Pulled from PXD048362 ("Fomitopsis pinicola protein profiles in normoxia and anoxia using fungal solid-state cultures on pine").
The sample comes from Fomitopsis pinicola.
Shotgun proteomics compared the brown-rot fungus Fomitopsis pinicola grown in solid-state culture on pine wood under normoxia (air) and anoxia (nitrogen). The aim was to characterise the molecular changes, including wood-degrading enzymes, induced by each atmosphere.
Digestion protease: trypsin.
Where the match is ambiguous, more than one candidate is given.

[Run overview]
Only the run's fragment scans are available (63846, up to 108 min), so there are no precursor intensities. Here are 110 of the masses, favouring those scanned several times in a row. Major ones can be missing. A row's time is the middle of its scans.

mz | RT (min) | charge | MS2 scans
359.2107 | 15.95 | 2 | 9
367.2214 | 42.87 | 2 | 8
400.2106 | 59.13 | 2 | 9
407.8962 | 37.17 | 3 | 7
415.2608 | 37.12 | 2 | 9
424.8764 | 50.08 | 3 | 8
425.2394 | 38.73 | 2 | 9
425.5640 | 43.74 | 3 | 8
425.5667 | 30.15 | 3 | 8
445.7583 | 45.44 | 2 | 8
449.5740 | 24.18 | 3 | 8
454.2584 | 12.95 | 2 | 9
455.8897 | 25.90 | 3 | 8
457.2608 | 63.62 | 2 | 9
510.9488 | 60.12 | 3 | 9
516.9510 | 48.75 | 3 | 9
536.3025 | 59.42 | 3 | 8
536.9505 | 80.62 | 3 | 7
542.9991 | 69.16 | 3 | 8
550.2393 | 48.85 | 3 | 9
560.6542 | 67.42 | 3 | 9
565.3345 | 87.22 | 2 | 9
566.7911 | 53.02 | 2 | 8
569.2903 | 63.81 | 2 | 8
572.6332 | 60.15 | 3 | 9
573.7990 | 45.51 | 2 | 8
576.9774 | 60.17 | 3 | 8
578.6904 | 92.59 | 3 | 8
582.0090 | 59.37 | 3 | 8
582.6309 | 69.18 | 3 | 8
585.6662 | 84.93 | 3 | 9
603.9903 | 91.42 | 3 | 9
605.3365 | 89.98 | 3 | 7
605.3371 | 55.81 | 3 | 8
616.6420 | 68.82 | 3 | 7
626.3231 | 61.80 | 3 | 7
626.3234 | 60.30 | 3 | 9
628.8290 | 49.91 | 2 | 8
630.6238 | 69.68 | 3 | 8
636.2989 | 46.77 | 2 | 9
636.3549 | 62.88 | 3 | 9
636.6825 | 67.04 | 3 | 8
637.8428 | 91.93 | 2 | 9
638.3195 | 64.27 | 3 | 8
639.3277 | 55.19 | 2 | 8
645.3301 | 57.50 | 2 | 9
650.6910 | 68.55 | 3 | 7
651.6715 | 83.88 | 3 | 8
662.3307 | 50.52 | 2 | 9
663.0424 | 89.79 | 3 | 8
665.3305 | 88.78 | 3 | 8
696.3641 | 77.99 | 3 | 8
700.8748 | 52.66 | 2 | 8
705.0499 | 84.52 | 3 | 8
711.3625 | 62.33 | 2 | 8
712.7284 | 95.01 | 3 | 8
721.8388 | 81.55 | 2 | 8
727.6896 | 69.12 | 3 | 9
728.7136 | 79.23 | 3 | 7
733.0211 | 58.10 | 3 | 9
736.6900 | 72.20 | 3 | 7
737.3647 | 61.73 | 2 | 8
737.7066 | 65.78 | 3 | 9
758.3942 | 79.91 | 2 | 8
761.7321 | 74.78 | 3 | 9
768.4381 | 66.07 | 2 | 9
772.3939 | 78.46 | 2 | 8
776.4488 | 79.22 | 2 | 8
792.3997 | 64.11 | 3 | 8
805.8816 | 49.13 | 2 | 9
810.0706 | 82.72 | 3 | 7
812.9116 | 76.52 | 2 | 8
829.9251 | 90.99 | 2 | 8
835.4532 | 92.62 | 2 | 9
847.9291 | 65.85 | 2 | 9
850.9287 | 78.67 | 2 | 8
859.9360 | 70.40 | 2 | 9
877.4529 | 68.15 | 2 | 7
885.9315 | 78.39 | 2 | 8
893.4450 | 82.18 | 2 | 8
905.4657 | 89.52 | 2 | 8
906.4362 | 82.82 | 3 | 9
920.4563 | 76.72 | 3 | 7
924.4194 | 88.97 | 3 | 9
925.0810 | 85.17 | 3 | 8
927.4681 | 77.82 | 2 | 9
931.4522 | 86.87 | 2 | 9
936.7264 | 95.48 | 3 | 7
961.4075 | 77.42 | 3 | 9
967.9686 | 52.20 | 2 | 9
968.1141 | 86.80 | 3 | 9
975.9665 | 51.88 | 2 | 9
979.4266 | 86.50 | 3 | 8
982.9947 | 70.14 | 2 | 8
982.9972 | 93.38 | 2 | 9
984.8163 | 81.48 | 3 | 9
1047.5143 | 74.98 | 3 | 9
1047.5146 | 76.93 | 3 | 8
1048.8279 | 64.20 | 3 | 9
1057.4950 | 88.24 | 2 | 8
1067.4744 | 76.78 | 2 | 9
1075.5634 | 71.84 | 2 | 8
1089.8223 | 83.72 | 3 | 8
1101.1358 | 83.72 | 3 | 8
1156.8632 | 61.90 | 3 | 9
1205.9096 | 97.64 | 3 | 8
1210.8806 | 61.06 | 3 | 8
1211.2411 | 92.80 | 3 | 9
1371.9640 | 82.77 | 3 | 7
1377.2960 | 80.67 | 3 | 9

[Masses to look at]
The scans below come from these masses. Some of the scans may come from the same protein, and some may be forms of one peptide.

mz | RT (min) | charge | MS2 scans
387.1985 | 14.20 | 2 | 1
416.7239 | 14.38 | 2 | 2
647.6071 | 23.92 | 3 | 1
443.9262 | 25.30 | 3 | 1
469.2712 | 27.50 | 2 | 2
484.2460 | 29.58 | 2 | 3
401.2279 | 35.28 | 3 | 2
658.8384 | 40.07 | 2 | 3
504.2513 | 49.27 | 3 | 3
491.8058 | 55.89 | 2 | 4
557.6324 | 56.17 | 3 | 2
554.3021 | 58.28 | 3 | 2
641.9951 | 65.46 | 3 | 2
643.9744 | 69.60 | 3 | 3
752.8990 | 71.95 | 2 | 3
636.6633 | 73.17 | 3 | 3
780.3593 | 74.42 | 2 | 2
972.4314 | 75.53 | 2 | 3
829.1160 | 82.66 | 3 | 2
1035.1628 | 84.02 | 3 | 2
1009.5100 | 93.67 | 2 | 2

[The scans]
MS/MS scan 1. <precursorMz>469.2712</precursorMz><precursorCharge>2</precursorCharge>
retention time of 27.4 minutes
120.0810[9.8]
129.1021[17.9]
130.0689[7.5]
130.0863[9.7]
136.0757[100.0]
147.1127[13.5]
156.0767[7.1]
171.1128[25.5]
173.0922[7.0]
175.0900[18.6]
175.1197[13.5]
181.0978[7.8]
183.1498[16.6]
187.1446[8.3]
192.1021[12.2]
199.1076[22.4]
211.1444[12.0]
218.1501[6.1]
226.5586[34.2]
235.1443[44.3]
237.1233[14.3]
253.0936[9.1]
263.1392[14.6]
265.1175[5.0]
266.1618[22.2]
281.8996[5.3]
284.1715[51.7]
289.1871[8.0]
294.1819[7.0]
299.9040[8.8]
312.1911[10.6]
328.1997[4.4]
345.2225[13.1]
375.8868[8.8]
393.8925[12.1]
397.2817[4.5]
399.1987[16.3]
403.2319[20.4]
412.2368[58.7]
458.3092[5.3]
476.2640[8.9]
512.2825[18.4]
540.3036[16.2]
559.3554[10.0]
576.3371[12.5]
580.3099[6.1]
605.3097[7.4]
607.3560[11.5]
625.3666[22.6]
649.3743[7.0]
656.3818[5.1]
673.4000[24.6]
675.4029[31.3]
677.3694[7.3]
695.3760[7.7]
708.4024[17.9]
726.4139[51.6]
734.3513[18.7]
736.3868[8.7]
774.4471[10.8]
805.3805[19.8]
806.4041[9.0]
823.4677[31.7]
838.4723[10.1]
Fragment ions: 147.1127 -> y(1) +K | 218.1501 -> y(2) +A | 289.1871 -> y(3) +A | 576.3371 -> y(6) +SSL | 675.4029 -> y(7) +V | 838.4723 -> y(8) +Y | 263.1392 -> b(2) +VY | 129.1021 -> y(1)-H2O | 130.0863 -> y(1)-NH3 | 235.1443 -> a(2) | 136.0757 -> imm(Y)
Best match: VYVSSLAAK
Confidence in the match: 0.99
From: Histidine kinase/HSP90-like ATPase domain-containing protein (FOMPIDRAFT_1022261, S8EHG1, Fomitopsis schrenkii)
Likely interfering peptide: IPTLIDHK, charge 2, m/z 468.78; its peaks: 211.1444 -> b(2) | 284.1715 -> y(2) | 312.1911 -> b(3) | 399.1987 -> y(3) | 512.2825 -> y(4) | 625.3666 -> y(5) | 726.4139 -> y(6) | 823.4677 -> y(7)

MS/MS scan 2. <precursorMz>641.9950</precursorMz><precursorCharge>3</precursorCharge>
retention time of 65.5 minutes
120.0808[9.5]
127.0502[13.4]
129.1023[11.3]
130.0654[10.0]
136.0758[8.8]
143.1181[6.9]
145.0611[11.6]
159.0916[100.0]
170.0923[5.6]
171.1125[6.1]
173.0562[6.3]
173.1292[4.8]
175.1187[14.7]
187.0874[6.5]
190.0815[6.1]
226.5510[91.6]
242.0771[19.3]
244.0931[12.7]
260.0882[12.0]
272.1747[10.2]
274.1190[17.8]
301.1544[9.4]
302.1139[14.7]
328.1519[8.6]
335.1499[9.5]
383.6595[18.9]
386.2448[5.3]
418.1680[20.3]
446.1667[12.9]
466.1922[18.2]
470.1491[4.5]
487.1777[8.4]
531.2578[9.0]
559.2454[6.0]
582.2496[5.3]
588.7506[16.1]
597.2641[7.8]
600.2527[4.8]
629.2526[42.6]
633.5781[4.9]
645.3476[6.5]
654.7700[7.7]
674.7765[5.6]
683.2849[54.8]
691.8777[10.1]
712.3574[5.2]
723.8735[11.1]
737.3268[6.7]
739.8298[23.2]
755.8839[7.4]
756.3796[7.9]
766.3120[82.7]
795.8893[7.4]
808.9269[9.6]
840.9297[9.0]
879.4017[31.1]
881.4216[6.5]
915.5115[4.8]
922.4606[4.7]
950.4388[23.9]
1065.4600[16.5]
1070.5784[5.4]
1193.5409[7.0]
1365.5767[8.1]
Fragment ions: 335.1499 -> y(5) 2+ | 922.4606 -> y(7) +RP | 712.3574 -> y(12) 2+ | 755.8839 -> y(13) 2+ +S | 840.9297 -> y(15) 2+ +GI | 145.0611 -> b(2) +SG | 301.1544 -> b(4) +VG | 129.1023 -> y(1)-H2O | 723.8735 -> y(13)-CH4SO 2+ | 808.9269 -> y(15)-CH4SO 2+ | 127.0502 -> b(2)-H2O | 756.3796 -> y(13) 2+ isotope
Best match: SGVGISAMSVLRPDLM(ox)M(ox)K
Confidence in the match: 0.65
Not ruled out: SGVGISAM(ox)SVLRPDLMM(ox)K, probability 0.15; SGVGISAM(ox)SVLRPDLM(ox)MK, probability 0.10
The site of the modification is ambiguous.
From: V-type proton ATPase proteolipid subunit (DAEQUDRAFT_769933, A0A165LB43, Daedalea quercina)
Likely interfering peptide: GSDWLGDQDAIHYMC(cam)R, charge 3, m/z 641.94; its peaks: 175.1187 -> y(1) | 260.0882 -> b(3) | 446.1667 -> b(4) | 466.1922 -> y(3) | 629.2526 -> y(4) | 766.3120 -> y(5) | 879.4017 -> y(6) | 950.4388 -> y(7) | 1065.4600 -> y(8) | 1365.5767 -> y(11)

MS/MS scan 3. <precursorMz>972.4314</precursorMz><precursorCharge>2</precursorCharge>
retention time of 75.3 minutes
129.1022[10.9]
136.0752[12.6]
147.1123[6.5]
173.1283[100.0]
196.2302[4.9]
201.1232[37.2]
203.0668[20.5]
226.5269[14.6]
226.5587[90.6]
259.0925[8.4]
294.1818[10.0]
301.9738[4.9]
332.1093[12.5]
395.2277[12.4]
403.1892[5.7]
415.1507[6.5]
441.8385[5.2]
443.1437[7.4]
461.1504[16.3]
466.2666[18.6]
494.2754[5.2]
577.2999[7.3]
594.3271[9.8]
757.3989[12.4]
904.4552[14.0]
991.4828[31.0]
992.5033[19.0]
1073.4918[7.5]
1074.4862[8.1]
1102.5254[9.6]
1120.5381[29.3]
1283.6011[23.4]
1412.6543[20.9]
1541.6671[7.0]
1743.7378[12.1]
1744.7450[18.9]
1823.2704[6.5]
Fragment ions: 147.1123 -> y(1) +K | 294.1818 -> y(2) +F | 395.2277 -> y(3) +T | 466.2666 -> y(4) +A | 594.3271 -> y(5) +Q | 757.3989 -> y(6) +Y | 904.4552 -> y(7) +F | 991.4828 -> y(8) +S | 1120.5381 -> y(9) +E | 1283.6011 -> y(10) +Y | 1412.6543 -> y(11) +E | 1541.6671 -> y(12) +E | 1743.7378 -> y(14) +SD | 201.1232 -> b(2) +TV | 403.1892 -> b(4) +SD | 129.1022 -> y(1)-H2O | 577.2999 -> y(5)-NH3 | 1102.5254 -> y(9)-H2O | 173.1283 -> a(2) | 203.0668 -> int. SD | 259.0925 -> int. EE | 332.1093 -> int. SDE | 461.1504 -> int. SDEE | 136.0752 -> imm(Y) | 1744.7450 -> y(14) isotope
Best match: TVSDEEYESFYQATFK
Confidence in the match: 0.99
From: Histidine kinase/HSP90-like ATPase domain-containing protein (FOMPIDRAFT_1022261, S8EHG1, Fomitopsis schrenkii)

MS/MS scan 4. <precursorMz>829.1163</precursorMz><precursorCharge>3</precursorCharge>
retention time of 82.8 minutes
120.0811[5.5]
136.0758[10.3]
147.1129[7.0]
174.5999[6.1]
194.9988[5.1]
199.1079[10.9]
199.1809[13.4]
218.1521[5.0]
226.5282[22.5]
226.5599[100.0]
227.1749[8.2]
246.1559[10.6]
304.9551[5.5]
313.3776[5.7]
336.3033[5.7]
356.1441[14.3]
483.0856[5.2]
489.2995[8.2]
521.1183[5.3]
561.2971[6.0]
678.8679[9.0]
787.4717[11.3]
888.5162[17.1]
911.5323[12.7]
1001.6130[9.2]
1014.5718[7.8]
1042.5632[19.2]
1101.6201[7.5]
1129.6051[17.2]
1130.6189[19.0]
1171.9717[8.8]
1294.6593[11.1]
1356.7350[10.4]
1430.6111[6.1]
Fragment ions: 147.1129 -> y(1) +K | 218.1521 -> y(2) +A | 489.2995 -> y(5) +GTL | 787.4717 -> y(8) +ANL | 888.5162 -> y(9) +T | 1001.6130 -> y(10) +L | 1356.7350 -> y(13) +PEE | 678.8679 -> y(13) 2+ | 911.5323 -> b(9) | 1042.5632 -> b(10) +M | 1129.6051 -> b(11) +S | 1014.5718 -> a(10) | 356.1441 -> int. PEE
Best match: VVIRDTGIGMSPEELTANLGTLAK
Confidence in the match: 0.90
From: Histidine kinase/HSP90-like ATPase domain-containing protein (FOMPIDRAFT_1022261, S8EHG1, Fomitopsis schrenkii)

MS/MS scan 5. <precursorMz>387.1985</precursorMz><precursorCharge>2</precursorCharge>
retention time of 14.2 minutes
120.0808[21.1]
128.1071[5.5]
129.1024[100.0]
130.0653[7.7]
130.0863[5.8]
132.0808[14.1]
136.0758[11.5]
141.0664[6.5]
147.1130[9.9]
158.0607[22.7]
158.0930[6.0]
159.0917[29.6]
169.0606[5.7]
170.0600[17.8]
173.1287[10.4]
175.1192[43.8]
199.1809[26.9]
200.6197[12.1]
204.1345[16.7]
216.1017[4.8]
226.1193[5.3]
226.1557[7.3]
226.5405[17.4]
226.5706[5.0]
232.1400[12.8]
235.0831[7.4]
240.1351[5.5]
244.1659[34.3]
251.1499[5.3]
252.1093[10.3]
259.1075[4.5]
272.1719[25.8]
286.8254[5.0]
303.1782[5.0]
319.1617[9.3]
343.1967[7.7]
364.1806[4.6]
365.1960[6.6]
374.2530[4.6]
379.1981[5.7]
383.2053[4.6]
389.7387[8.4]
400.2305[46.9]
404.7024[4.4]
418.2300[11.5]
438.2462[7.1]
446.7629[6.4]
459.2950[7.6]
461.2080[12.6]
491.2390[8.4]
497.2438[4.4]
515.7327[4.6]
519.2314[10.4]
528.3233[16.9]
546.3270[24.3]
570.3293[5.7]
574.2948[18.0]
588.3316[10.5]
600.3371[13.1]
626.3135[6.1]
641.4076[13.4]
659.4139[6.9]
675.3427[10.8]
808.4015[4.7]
Fragment ions: no assignments
Best match: no reliable match

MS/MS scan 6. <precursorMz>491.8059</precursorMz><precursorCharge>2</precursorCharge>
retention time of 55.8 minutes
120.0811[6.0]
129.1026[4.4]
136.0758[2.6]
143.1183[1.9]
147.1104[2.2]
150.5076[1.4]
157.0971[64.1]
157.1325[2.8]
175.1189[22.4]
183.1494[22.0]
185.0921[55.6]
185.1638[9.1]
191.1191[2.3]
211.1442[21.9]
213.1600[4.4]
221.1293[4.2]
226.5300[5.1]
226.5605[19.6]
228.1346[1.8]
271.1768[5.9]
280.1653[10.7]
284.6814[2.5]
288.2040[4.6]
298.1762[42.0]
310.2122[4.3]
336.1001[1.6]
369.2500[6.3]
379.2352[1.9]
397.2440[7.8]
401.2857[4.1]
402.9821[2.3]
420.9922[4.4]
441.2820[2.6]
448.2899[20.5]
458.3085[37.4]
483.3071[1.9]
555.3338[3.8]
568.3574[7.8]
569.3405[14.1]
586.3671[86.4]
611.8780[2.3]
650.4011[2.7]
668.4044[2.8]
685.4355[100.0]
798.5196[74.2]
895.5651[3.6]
Fragment ions: 175.1189 -> y(1) +R | 288.2040 -> y(2) +L | 401.2857 -> y(3) +L | 458.3085 -> y(4) +G | 586.3671 -> y(5) +Q | 685.4355 -> y(6) +V | 798.5196 -> y(7) +L | 895.5651 -> y(8) +P | 448.2899 -> y(8) 2+ | 185.0921 -> b(2) +SP | 298.1762 -> b(3) +L | 397.2440 -> b(4) +V | 271.1768 -> y(2)-NH3 | 441.2820 -> y(4)-NH3 | 569.3405 -> y(5)-NH3 | 668.4044 -> y(6)-NH3 | 280.1653 -> b(3)-H2O | 379.2352 -> b(4)-H2O | 157.0971 -> a(2) | 369.2500 -> a(4) | 183.1494 -> int. PL-CO | 185.1638 -> int. LV-CO | 211.1442 -> int. PL | 213.1600 -> int. LV | 228.1346 -> int. VQ | 310.2122 -> int. PLV
Best match: SPLVQGLLR
Confidence in the match: 0.99
From: Histidine kinase/HSP90-like ATPase domain-containing protein (FOMPIDRAFT_1022261, S8EHG1, Fomitopsis schrenkii)

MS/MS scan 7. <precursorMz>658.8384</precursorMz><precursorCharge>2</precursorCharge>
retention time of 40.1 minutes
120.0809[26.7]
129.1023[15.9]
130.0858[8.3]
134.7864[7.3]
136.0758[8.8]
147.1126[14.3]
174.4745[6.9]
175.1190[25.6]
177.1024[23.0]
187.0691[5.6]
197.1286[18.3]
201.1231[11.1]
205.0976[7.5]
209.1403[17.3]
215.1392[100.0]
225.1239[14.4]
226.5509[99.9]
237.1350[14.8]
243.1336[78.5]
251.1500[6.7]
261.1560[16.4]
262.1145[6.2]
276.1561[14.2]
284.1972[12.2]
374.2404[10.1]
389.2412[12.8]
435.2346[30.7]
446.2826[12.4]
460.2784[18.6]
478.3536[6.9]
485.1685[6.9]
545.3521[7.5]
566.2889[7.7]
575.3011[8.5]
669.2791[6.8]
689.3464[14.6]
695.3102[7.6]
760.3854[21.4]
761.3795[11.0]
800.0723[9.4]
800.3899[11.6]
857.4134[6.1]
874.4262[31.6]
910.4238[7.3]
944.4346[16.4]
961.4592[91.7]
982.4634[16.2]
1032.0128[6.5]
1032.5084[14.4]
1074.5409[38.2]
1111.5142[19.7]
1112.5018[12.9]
Fragment ions: 147.1126 -> y(1) +K | 276.1561 -> y(2) +E | 389.2412 -> y(3) +L | 460.2784 -> y(4) +A | 575.3011 -> y(5) +D | 689.3464 -> y(6) +N | 760.3854 -> y(7) +A | 874.4262 -> y(8) +N | 961.4592 -> y(9) +S | 1074.5409 -> y(10) +I | 243.1336 -> b(2) +EL | 129.1023 -> y(1)-H2O | 130.0858 -> y(1)-NH3 | 944.4346 -> y(9)-NH3 | 225.1239 -> b(2)-H2O | 910.4238 -> b(9)-H2O | 215.1392 -> a(2) | 201.1231 -> int. IS
Best match: ELISNANDALEK
Confidence in the match: 0.99
From: Histidine kinase/HSP90-like ATPase domain-containing protein (FOMPIDRAFT_1022261, S8EHG1, Fomitopsis schrenkii)

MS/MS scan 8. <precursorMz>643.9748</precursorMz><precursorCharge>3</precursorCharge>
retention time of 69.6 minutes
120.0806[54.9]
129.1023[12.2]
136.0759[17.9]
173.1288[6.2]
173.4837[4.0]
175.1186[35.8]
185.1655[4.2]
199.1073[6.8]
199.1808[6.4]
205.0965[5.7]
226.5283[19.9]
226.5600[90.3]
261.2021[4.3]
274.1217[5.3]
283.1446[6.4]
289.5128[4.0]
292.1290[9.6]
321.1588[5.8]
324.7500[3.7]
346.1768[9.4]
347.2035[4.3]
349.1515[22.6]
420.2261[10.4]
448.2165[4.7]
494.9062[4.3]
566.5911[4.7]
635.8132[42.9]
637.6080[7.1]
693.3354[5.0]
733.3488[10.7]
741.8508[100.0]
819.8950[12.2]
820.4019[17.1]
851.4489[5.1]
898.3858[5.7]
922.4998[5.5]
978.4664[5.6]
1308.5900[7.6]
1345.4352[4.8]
Fragment ions: 175.1186 -> y(1) +R | 635.8132 -> y(10) 2+ | 741.8508 -> y(12) 2+ +PD | 819.8950 -> y(14) 2+ +GV | 292.1290 -> b(3) +SGF | 349.1515 -> b(4) +G | 448.2165 -> b(5) +V | 922.4998 -> y(7)-H2O | 274.1217 -> b(3)-H2O | 420.2261 -> a(5) | 205.0965 -> int. GF | 120.0806 -> imm(F) | 820.4019 -> y(14) 2+ isotope
Best match: SGFGVPDSNEFFTRVDR
Confidence in the match: 0.90
From: Histidine kinase/HSP90-like ATPase domain-containing protein (FOMPIDRAFT_1022261, S8EHG1, Fomitopsis schrenkii)

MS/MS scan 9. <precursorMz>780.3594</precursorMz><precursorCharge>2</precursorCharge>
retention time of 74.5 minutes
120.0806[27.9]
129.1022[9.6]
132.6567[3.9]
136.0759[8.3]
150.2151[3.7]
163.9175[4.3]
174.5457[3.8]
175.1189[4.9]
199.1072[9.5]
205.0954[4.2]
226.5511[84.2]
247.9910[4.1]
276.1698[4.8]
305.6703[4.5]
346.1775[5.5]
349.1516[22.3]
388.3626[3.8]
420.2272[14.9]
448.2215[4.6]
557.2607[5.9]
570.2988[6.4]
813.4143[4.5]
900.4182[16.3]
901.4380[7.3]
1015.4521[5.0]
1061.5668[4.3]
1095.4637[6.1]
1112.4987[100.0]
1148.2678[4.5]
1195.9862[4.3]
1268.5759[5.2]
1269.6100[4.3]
Relative to scan 8, the neutral mass is about 370.20 Da lighter. The peaks in common include scan 8's b(4), b(5) and y(1).
Fragment ions: 175.1189 -> y(1) +R | 276.1698 -> y(2) +T | 570.2988 -> y(4) +FF | 900.4182 -> y(7) +SNE | 1015.4521 -> y(8) +D | 1112.4987 -> y(9) +P | 1268.5759 -> y(11) +GV | 349.1516 -> b(4) | 448.2215 -> b(5) +V | 1095.4637 -> y(9)-NH3 | 420.2272 -> a(5) | 205.0954 -> int. GF | 120.0806 -> imm(F)
Best match: SGFGVPDSNEFFTR
Confidence in the match: 0.99
From: Histidine kinase/HSP90-like ATPase domain-containing protein (FOMPIDRAFT_1022261, S8EHG1, Fomitopsis schrenkii)

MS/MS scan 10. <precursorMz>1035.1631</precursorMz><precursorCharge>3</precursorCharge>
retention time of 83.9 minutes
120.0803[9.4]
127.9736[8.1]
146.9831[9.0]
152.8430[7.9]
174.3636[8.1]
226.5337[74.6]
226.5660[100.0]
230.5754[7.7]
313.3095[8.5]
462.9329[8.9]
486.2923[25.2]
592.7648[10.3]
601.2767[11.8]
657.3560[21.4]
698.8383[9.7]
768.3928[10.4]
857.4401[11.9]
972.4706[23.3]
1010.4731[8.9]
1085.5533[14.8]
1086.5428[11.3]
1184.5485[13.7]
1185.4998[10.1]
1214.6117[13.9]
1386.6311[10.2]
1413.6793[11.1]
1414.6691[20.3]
Fragment ions: 486.2923 -> y(4) | 657.3560 -> y(6) +GN | 857.4401 -> y(8) +AE | 972.4706 -> y(9) +D | 1085.5533 -> y(10) +I | 1214.6117 -> y(11) +E | 1414.6691 -> y(13) +AE | 601.2767 -> b(10) 2+ | 1413.6793 -> b(12) +IV | 768.3928 -> y(7)-H2O | 592.7648 -> b(10)-NH3 2+ | 698.8383 -> b(12)-NH3 2+ | 120.0803 -> imm(F)
Best match: QAEEFKPENQIVFEAEEIDAEGNPLEK
Confidence in the match: 0.90
From: Histidine kinase/HSP90-like ATPase domain-containing protein (FOMPIDRAFT_1022261, S8EHG1, Fomitopsis schrenkii)

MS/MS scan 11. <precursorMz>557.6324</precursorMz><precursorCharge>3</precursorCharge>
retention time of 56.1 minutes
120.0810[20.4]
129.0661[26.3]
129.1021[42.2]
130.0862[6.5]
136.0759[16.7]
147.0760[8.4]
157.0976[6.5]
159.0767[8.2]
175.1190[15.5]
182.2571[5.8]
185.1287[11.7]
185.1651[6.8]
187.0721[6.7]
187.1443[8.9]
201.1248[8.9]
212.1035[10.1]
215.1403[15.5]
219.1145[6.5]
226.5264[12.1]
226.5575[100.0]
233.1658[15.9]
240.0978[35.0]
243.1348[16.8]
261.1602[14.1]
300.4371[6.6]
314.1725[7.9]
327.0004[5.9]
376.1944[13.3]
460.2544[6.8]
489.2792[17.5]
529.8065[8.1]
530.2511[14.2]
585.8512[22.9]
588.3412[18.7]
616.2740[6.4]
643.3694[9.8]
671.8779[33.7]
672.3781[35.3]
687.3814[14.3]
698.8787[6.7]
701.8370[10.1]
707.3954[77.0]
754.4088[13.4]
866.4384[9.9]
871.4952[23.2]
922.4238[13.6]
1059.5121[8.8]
Fragment ions: 175.1190 -> y(1) +R | 376.1944 -> y(3) +SN | 489.2792 -> y(4) +I | 588.3412 -> y(5) +V | 585.8512 -> y(10) 2+ | 643.3694 -> y(11) 2+ +D | 671.8779 -> y(12) 2+ +G | 707.3954 -> y(13) 2+ +A | 698.8787 -> y(13)-NH3 2+ | 240.0978 -> b(2)-H2O | 314.1725 -> int. DVV | 672.3781 -> y(12) 2+ isotope
Best match: EQAGDIVRDVVISNR
Confidence in the match: 0.99
From: Histidine kinase/HSP90-like ATPase domain-containing protein (FOMPIDRAFT_1022261, S8EHG1, Fomitopsis schrenkii)

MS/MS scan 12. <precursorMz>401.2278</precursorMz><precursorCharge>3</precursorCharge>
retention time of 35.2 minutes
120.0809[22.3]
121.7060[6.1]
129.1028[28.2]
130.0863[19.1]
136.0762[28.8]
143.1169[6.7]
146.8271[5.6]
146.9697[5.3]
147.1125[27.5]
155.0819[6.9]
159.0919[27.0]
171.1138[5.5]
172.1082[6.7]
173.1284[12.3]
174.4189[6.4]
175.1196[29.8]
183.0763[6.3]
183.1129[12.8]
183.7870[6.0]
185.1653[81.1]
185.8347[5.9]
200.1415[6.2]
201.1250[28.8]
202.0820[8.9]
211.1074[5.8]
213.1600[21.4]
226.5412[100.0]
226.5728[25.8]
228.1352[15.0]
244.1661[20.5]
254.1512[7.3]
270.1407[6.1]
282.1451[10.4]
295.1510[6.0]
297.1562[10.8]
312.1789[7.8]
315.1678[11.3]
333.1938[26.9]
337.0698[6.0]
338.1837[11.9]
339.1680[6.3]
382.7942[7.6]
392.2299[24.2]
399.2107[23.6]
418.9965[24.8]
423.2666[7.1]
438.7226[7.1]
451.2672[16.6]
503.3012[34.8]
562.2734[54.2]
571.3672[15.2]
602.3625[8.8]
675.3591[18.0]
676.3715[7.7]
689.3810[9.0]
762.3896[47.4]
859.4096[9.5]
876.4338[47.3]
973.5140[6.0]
Fragment ions: 175.1196 -> y(1) +R | 312.1789 -> y(2) +H | 399.2107 -> y(3) +S | 562.2734 -> y(4) +Y | 675.3591 -> y(5) +L | 338.1837 -> y(5) 2+ | 762.3896 -> y(6) +S | 876.4338 -> y(7) +N | 438.7226 -> y(7) 2+ | 213.1600 -> b(2) +IV | 295.1510 -> y(2)-NH3 | 859.4096 -> y(7)-NH3 | 185.1653 -> a(2) | 297.1562 -> int. INS-H2O | 315.1678 -> int. INS | 136.0762 -> imm(Y)
Best match: IVINSLYSHR
Confidence in the match: 0.99
From: Histidine kinase/HSP90-like ATPase domain-containing protein (FOMPIDRAFT_1022261, S8EHG1, Fomitopsis schrenkii)

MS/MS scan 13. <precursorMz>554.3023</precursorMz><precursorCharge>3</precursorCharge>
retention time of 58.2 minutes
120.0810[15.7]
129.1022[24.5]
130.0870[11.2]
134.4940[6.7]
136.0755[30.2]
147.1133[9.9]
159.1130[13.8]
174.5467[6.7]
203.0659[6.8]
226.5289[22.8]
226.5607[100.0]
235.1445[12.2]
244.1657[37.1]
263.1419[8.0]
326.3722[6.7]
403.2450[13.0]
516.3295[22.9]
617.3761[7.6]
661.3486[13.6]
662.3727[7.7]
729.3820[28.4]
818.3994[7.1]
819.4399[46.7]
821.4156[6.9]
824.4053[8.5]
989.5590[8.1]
Fragment ions: 147.1133 -> y(1) +K | 244.1657 -> y(2) +P | 729.3820 -> y(7) | 403.2450 -> b(3) +RVF | 516.3295 -> b(4) +I | 617.3761 -> b(5) +T | 819.4399 -> b(7) +SD | 989.5590 -> b(9) +LG | 129.1022 -> y(1)-H2O | 130.0870 -> y(1)-NH3 | 120.0810 -> b(2)-NH3 2+ | 203.0659 -> int. SD
Best match: RVFITSDLGEDALPK
Confidence in the match: 0.99
From: Histidine kinase/HSP90-like ATPase domain-containing protein (FOMPIDRAFT_1022261, S8EHG1, Fomitopsis schrenkii)

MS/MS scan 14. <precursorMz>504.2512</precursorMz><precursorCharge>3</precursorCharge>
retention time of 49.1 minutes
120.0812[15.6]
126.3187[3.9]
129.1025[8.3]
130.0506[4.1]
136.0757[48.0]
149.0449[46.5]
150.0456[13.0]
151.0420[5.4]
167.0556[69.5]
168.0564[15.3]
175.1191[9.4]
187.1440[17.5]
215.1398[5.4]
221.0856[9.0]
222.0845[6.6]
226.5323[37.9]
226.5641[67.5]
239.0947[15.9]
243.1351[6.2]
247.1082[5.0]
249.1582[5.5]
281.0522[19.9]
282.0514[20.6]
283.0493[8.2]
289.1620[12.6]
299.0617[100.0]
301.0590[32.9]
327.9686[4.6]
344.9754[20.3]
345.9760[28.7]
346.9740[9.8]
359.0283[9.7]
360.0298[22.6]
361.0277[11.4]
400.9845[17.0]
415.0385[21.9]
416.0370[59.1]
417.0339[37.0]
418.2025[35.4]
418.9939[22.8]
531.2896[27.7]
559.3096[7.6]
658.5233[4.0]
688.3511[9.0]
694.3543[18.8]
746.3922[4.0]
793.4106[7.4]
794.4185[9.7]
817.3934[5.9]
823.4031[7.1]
Fragment ions: 175.1191 -> y(1) +R | 289.1620 -> y(2) +N | 418.2025 -> y(3) +E | 531.2896 -> y(4) +L | 694.3543 -> y(5) +Y | 559.3096 -> b(5) | 688.3511 -> b(6) +E | 817.3934 -> b(7) +E | 136.0757 -> imm(Y)
Best match: KETSLEEYLENR
Confidence in the match: 0.99
From: Histidine kinase/HSP90-like ATPase domain-containing protein (FOMPIDRAFT_1022261, S8EHG1, Fomitopsis schrenkii)

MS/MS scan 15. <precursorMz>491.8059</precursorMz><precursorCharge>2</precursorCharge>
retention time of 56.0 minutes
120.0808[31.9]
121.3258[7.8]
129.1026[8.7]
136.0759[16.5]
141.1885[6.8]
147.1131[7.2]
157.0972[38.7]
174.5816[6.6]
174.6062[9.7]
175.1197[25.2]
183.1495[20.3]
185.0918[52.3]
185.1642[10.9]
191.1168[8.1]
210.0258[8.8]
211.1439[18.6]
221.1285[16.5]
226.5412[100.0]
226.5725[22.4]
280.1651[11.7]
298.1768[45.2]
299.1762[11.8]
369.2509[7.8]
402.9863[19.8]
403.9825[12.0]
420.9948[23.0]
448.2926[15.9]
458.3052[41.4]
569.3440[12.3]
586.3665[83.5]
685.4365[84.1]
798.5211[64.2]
The same precursor as scan 6 and at about the same time. Recurring here: scan 6's b(2), b(3), y(1), y(4), y(5), y(6), y(7) and y(8) 2+.
Fragment ions: 175.1197 -> y(1) +R | 458.3052 -> y(4) +GLL | 586.3665 -> y(5) +Q | 685.4365 -> y(6) +V | 798.5211 -> y(7) +L | 448.2926 -> y(8) 2+ +P | 185.0918 -> b(2) +SP | 298.1768 -> b(3) +L | 569.3440 -> y(5)-NH3 | 280.1651 -> b(3)-H2O | 157.0972 -> a(2) | 183.1495 -> int. PL-CO | 211.1439 -> int. PL
Best match: SPLVQGLLR
Confidence in the match: 0.99
From: Histidine kinase/HSP90-like ATPase domain-containing protein (FOMPIDRAFT_1022261, S8EHG1, Fomitopsis schrenkii)

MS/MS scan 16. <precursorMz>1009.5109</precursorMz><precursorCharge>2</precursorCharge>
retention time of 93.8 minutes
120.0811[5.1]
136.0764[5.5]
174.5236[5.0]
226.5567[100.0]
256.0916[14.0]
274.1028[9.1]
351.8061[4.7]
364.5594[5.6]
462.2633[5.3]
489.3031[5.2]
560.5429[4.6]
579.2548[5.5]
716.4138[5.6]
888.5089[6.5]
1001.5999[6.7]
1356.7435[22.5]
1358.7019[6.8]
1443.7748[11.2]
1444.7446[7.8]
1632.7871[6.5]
Compared with scan 4, the neutral mass is about 467.32 Da lighter. Recurring here: that scan's y(5), y(9), y(10) and y(13).
Fragment ions: 489.3031 -> y(5) | 888.5089 -> y(9) | 1001.5999 -> y(10) +L | 1356.7435 -> y(13) +PEE | 1443.7748 -> y(14) +S | 274.1028 -> b(3) +DTG | 256.0916 -> b(3)-H2O
Best match: DTGIGMSPEELTANLGTLAK
Confidence in the match: 0.90
From: Histidine kinase/HSP90-like ATPase domain-containing protein (FOMPIDRAFT_1022261, S8EHG1, Fomitopsis schrenkii)

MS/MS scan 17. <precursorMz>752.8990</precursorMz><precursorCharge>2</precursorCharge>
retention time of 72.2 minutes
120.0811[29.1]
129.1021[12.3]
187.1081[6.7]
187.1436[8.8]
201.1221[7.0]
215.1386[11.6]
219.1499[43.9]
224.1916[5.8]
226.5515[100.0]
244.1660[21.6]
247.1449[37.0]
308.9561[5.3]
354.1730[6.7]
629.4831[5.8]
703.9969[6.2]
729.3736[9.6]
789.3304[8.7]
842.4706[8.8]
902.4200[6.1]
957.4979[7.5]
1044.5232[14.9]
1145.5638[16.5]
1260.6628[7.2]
Against scan 13, the neutral mass is about 156.10 Da lighter. Shared peaks include that scan's y(2) and y(7). Shifted by that mass: that scan's b(3) to 247.1449 (b(2) here).
Fragment ions: 244.1660 -> y(2) +PK | 729.3736 -> y(7) | 842.4706 -> y(8) +L | 957.4979 -> y(9) +D | 1044.5232 -> y(10) +S | 1145.5638 -> y(11) +T | 247.1449 -> b(2) +VF | 129.1021 -> y(1)-H2O | 219.1499 -> a(2) | 187.1436 -> int. IT-CO | 215.1386 -> int. IT | 120.0811 -> imm(F)
Best match: VFITSDLGEDALPK
Confidence in the match: 0.99
From: Histidine kinase/HSP90-like ATPase domain-containing protein (FOMPIDRAFT_1022261, S8EHG1, Fomitopsis schrenkii)

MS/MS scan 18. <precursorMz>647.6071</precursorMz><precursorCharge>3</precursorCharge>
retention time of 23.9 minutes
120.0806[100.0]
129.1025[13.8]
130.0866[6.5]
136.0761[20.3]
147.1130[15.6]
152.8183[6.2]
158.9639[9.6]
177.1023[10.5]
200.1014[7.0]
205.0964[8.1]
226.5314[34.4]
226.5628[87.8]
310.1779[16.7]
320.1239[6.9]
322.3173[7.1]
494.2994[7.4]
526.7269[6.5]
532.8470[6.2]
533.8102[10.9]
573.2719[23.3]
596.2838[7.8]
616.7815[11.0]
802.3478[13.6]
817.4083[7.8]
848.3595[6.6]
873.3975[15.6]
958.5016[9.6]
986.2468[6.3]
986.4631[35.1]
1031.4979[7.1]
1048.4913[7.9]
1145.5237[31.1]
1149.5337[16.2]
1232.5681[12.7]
Fragment ions: 147.1130 -> y(1) +K | 1048.4913 -> y(8) | 1145.5237 -> y(9) +P | 573.2719 -> y(9) 2+ | 1232.5681 -> y(10) +S | 616.7815 -> y(10) 2+ | 205.0964 -> b(2) +FG | 320.1239 -> b(3) +D | 129.1025 -> y(1)-H2O | 130.0866 -> y(1)-NH3 | 802.3478 -> y(13)-H2O 2+ | 177.1023 -> a(2) | 120.0806 -> imm(F)
Best match: FGDEEMSPEEEKEEQK
Confidence in the match: 0.90
From: Histidine kinase/HSP90-like ATPase domain-containing protein (FOMPIDRAFT_1022261, S8EHG1, Fomitopsis schrenkii)

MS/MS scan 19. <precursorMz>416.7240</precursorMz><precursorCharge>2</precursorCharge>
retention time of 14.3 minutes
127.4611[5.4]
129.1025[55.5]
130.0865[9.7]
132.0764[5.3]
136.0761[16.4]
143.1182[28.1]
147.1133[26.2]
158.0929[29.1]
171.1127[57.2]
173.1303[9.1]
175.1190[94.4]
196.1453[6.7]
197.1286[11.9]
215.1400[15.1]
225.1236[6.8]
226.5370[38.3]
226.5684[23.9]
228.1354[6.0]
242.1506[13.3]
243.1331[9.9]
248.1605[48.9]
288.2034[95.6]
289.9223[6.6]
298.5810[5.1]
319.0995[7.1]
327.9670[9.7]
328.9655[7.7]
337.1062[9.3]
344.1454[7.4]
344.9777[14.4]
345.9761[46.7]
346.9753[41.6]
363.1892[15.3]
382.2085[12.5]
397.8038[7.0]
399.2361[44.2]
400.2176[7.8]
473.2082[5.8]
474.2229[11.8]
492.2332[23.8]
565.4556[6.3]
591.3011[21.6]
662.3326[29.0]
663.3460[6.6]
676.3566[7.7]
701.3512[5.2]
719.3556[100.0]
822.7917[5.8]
Fragment ions: 147.1133 -> y(1) +K | 248.1605 -> y(2) +T | 363.1892 -> y(3) +D | 492.2332 -> y(4) +E | 591.3011 -> y(5) +V | 662.3326 -> y(6) +A | 719.3556 -> y(7) +G | 171.1127 -> b(2) +LG | 242.1506 -> b(3) +A | 129.1025 -> y(1)-H2O | 130.0865 -> y(1)-NH3 | 474.2229 -> y(4)-H2O | 701.3512 -> y(7)-H2O | 143.1182 -> a(2) | 228.1354 -> int. GAV | 344.1454 -> int. VED
Best match: LGAVEDTK
Confidence in the match: 0.99
From: Histidine kinase/HSP90-like ATPase domain-containing protein (FOMPIDRAFT_1022261, S8EHG1, Fomitopsis schrenkii)

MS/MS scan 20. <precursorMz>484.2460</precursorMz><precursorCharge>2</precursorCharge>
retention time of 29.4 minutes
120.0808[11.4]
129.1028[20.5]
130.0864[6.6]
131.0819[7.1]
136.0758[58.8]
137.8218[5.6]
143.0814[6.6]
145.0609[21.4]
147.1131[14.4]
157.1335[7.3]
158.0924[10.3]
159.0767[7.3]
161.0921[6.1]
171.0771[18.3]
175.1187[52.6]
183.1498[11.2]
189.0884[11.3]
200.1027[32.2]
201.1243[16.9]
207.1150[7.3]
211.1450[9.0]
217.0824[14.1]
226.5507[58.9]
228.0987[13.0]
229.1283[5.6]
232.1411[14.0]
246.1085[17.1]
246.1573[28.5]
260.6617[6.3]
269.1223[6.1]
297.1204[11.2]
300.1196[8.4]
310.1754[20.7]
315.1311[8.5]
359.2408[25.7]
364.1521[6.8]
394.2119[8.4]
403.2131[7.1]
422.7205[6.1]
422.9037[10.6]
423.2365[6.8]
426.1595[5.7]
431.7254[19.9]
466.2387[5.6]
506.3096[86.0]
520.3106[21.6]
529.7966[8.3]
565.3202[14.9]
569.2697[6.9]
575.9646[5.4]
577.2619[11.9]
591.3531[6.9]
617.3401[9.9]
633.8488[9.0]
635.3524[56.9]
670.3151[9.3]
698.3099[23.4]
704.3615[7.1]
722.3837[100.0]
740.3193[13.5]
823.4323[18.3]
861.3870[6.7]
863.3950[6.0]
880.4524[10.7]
Fragment ions: 175.1187 -> y(1) +R | 246.1573 -> y(2) +A | 359.2408 -> y(3) +L | 506.3096 -> y(4) +F | 635.3524 -> y(5) +E | 722.3837 -> y(6) +S | 823.4323 -> y(7) +T | 880.4524 -> y(8) +G | 145.0609 -> b(2) +SG | 246.1085 -> b(3) +T | 158.0924 -> y(1)-NH3 | 229.1283 -> y(2)-NH3 | 617.3401 -> y(5)-H2O | 403.2131 -> y(7)-H2O 2+ | 431.7254 -> y(8)-H2O 2+ | 228.0987 -> b(3)-H2O | 315.1311 -> b(4)-H2O | 131.0819 -> int. GT-CO | 159.0767 -> int. GT | 161.0921 -> int. TS-CO | 171.0771 -> int. TS-H2O | 189.0884 -> int. TS | 217.0824 -> int. SE | 364.1521 -> int. SEF | 120.0808 -> imm(F)
Best match: SGTSEFLAR
Confidence in the match: 0.99
From: Histidine kinase/HSP90-like ATPase domain-containing protein (FOMPIDRAFT_1022261, S8EHG1, Fomitopsis schrenkii)
Likely interfering peptide: ERPEGEYAPLYK, charge 3, m/z 484.58; its peaks: 147.1131 -> y(1) | 310.1754 -> y(2) | 520.3106 -> y(4) | 569.2697 -> b(5) | 591.3531 -> y(5) | 698.3099 -> b(6)

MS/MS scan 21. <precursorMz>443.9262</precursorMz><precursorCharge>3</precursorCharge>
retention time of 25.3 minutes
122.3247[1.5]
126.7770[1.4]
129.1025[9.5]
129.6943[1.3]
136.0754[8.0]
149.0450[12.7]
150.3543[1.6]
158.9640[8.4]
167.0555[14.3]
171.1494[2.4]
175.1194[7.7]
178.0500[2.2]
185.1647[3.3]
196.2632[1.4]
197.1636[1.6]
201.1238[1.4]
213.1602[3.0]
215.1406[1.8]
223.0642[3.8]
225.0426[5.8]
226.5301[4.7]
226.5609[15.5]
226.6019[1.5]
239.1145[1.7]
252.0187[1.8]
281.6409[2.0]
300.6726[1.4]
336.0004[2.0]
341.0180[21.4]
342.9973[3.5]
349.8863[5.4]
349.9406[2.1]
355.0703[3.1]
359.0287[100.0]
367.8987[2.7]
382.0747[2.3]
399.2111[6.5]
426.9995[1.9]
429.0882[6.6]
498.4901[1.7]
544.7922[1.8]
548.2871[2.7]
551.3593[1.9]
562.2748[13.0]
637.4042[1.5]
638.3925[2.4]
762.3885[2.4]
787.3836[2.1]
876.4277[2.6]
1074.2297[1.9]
Relative to scan 12, this peptide measures about 128.10 Da heavier. Shared peaks include scan 12's y(1), y(3), y(4), y(6) and y(7).
Fragment ions: 175.1194 -> y(1) +R | 399.2111 -> y(3) +SH | 562.2748 -> y(4) +Y | 281.6409 -> y(4) 2+ | 762.3885 -> y(6) +SL | 876.4277 -> y(7) +N | 544.7922 -> y(9) 2+ +VI | 551.3593 -> b(5)-NH3 | 637.4042 -> b(6)-H2O | 638.3925 -> b(6)-NH3 | 136.0754 -> imm(Y)
Best match: KIVINSLYSHR
Confidence in the match: 0.99
From: Histidine kinase/HSP90-like ATPase domain-containing protein (FOMPIDRAFT_1022261, S8EHG1, Fomitopsis schrenkii)

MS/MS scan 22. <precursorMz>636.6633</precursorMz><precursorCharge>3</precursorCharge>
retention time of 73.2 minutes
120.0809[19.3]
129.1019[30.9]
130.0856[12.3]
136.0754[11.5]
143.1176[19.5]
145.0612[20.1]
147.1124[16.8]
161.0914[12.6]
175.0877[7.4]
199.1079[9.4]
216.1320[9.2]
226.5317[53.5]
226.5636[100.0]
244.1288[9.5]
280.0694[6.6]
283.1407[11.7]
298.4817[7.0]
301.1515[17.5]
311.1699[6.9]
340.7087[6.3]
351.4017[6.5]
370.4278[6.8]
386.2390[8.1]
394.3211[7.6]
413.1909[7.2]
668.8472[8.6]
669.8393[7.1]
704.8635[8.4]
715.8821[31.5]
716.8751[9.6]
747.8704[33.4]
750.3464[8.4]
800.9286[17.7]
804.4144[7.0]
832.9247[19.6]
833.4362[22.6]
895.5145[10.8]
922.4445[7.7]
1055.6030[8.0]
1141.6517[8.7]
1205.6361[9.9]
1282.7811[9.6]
Fragment ions: 147.1124 -> y(1) +K | 750.3464 -> y(6) | 1205.6361 -> y(10) | 668.8472 -> y(11) 2+ +M | 747.8704 -> y(13) 2+ +SA | 804.4144 -> y(14) 2+ +I | 832.9247 -> y(15) 2+ +G | 145.0612 -> b(2) +SG | 244.1288 -> b(3) +V | 301.1515 -> b(4) +G | 129.1019 -> y(1)-H2O | 130.0856 -> y(1)-NH3 | 715.8821 -> y(13)-CH4SO 2+ | 800.9286 -> y(15)-CH4SO 2+ | 283.1407 -> b(4)-H2O | 216.1320 -> a(3)
Best match: SGVGISAMSVLRPDLM(ox)MK
Confidence in the match: 0.50
Not ruled out: SGVGISAMSVLRPDLMM(ox)K, probability 0.40
The site of the modification is ambiguous.
From: V-type proton ATPase proteolipid subunit (DAEQUDRAFT_769933, A0A165LB43, Daedalea quercina)

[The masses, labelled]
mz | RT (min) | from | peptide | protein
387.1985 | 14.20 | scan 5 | no label | -
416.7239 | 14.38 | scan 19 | LGAVEDTK | Histidine kinase/HSP90-like ATPase domain-containing protein (S8EHG1)
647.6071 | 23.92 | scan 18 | FGDEEMSPEEEKEEQK | Histidine kinase/HSP90-like ATPase domain-containing protein (S8EHG1)
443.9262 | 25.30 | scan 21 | KIVINSLYSHR | Histidine kinase/HSP90-like ATPase domain-containing protein (S8EHG1)
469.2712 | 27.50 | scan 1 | VYVSSLAAK | Histidine kinase/HSP90-like ATPase domain-containing protein (S8EHG1)
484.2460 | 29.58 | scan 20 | SGTSEFLAR | Histidine kinase/HSP90-like ATPase domain-containing protein (S8EHG1)
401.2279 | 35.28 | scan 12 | IVINSLYSHR | Histidine kinase/HSP90-like ATPase domain-containing protein (S8EHG1)
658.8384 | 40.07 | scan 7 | ELISNANDALEK | Histidine kinase/HSP90-like ATPase domain-containing protein (S8EHG1)
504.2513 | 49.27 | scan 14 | KETSLEEYLENR | Histidine kinase/HSP90-like ATPase domain-containing protein (S8EHG1)
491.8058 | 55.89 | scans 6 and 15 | SPLVQGLLR | Histidine kinase/HSP90-like ATPase domain-containing protein (S8EHG1)
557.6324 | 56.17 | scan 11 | EQAGDIVRDVVISNR | Histidine kinase/HSP90-like ATPase domain-containing protein (S8EHG1)
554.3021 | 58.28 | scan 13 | RVFITSDLGEDALPK | Histidine kinase/HSP90-like ATPase domain-containing protein (S8EHG1)
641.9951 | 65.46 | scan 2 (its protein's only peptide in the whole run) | SGVGISAMSVLRPDLM(ox)M(ox)K (site uncertain) | V-type proton ATPase proteolipid subunit (A0A165LB43) (rests on one peptide)
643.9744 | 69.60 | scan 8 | SGFGVPDSNEFFTRVDR | Histidine kinase/HSP90-like ATPase domain-containing protein (S8EHG1)
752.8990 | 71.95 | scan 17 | VFITSDLGEDALPK | Histidine kinase/HSP90-like ATPase domain-containing protein (S8EHG1)
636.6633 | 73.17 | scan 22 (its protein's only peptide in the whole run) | SGVGISAMSVLRPDLM(ox)MK (site uncertain) | V-type proton ATPase proteolipid subunit (A0A165LB43) (rests on one peptide)
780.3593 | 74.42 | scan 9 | SGFGVPDSNEFFTR | Histidine kinase/HSP90-like ATPase domain-containing protein (S8EHG1)
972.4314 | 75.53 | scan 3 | TVSDEEYESFYQATFK | Histidine kinase/HSP90-like ATPase domain-containing protein (S8EHG1)
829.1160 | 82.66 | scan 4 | VVIRDTGIGMSPEELTANLGTLAK | Histidine kinase/HSP90-like ATPase domain-containing protein (S8EHG1)
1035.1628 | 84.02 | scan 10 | QAEEFKPENQIVFEAEEIDAEGNPLEK | Histidine kinase/HSP90-like ATPase domain-containing protein (S8EHG1)
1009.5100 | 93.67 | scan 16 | DTGIGMSPEELTANLGTLAK | Histidine kinase/HSP90-like ATPase domain-containing protein (S8EHG1)

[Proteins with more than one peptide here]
- Scans 1, 3, 4, 6, 7, 8, 9, 10, 11, 12, 13, 14, 15, 16, 17, 18, 19, 20 and 21: 18 peptides of Histidine kinase/HSP90-like ATPase domain-containing protein (FOMPIDRAFT_1022261, S8EHG1, Fomitopsis schrenkii). These scans cover residues 43-53, 59-70, 104-136, 166-174, 312-327, 380-394, 462-469, 486-497, 566-581, 596-610, 660-668, 703-719 and 769-795 of its 800 residues.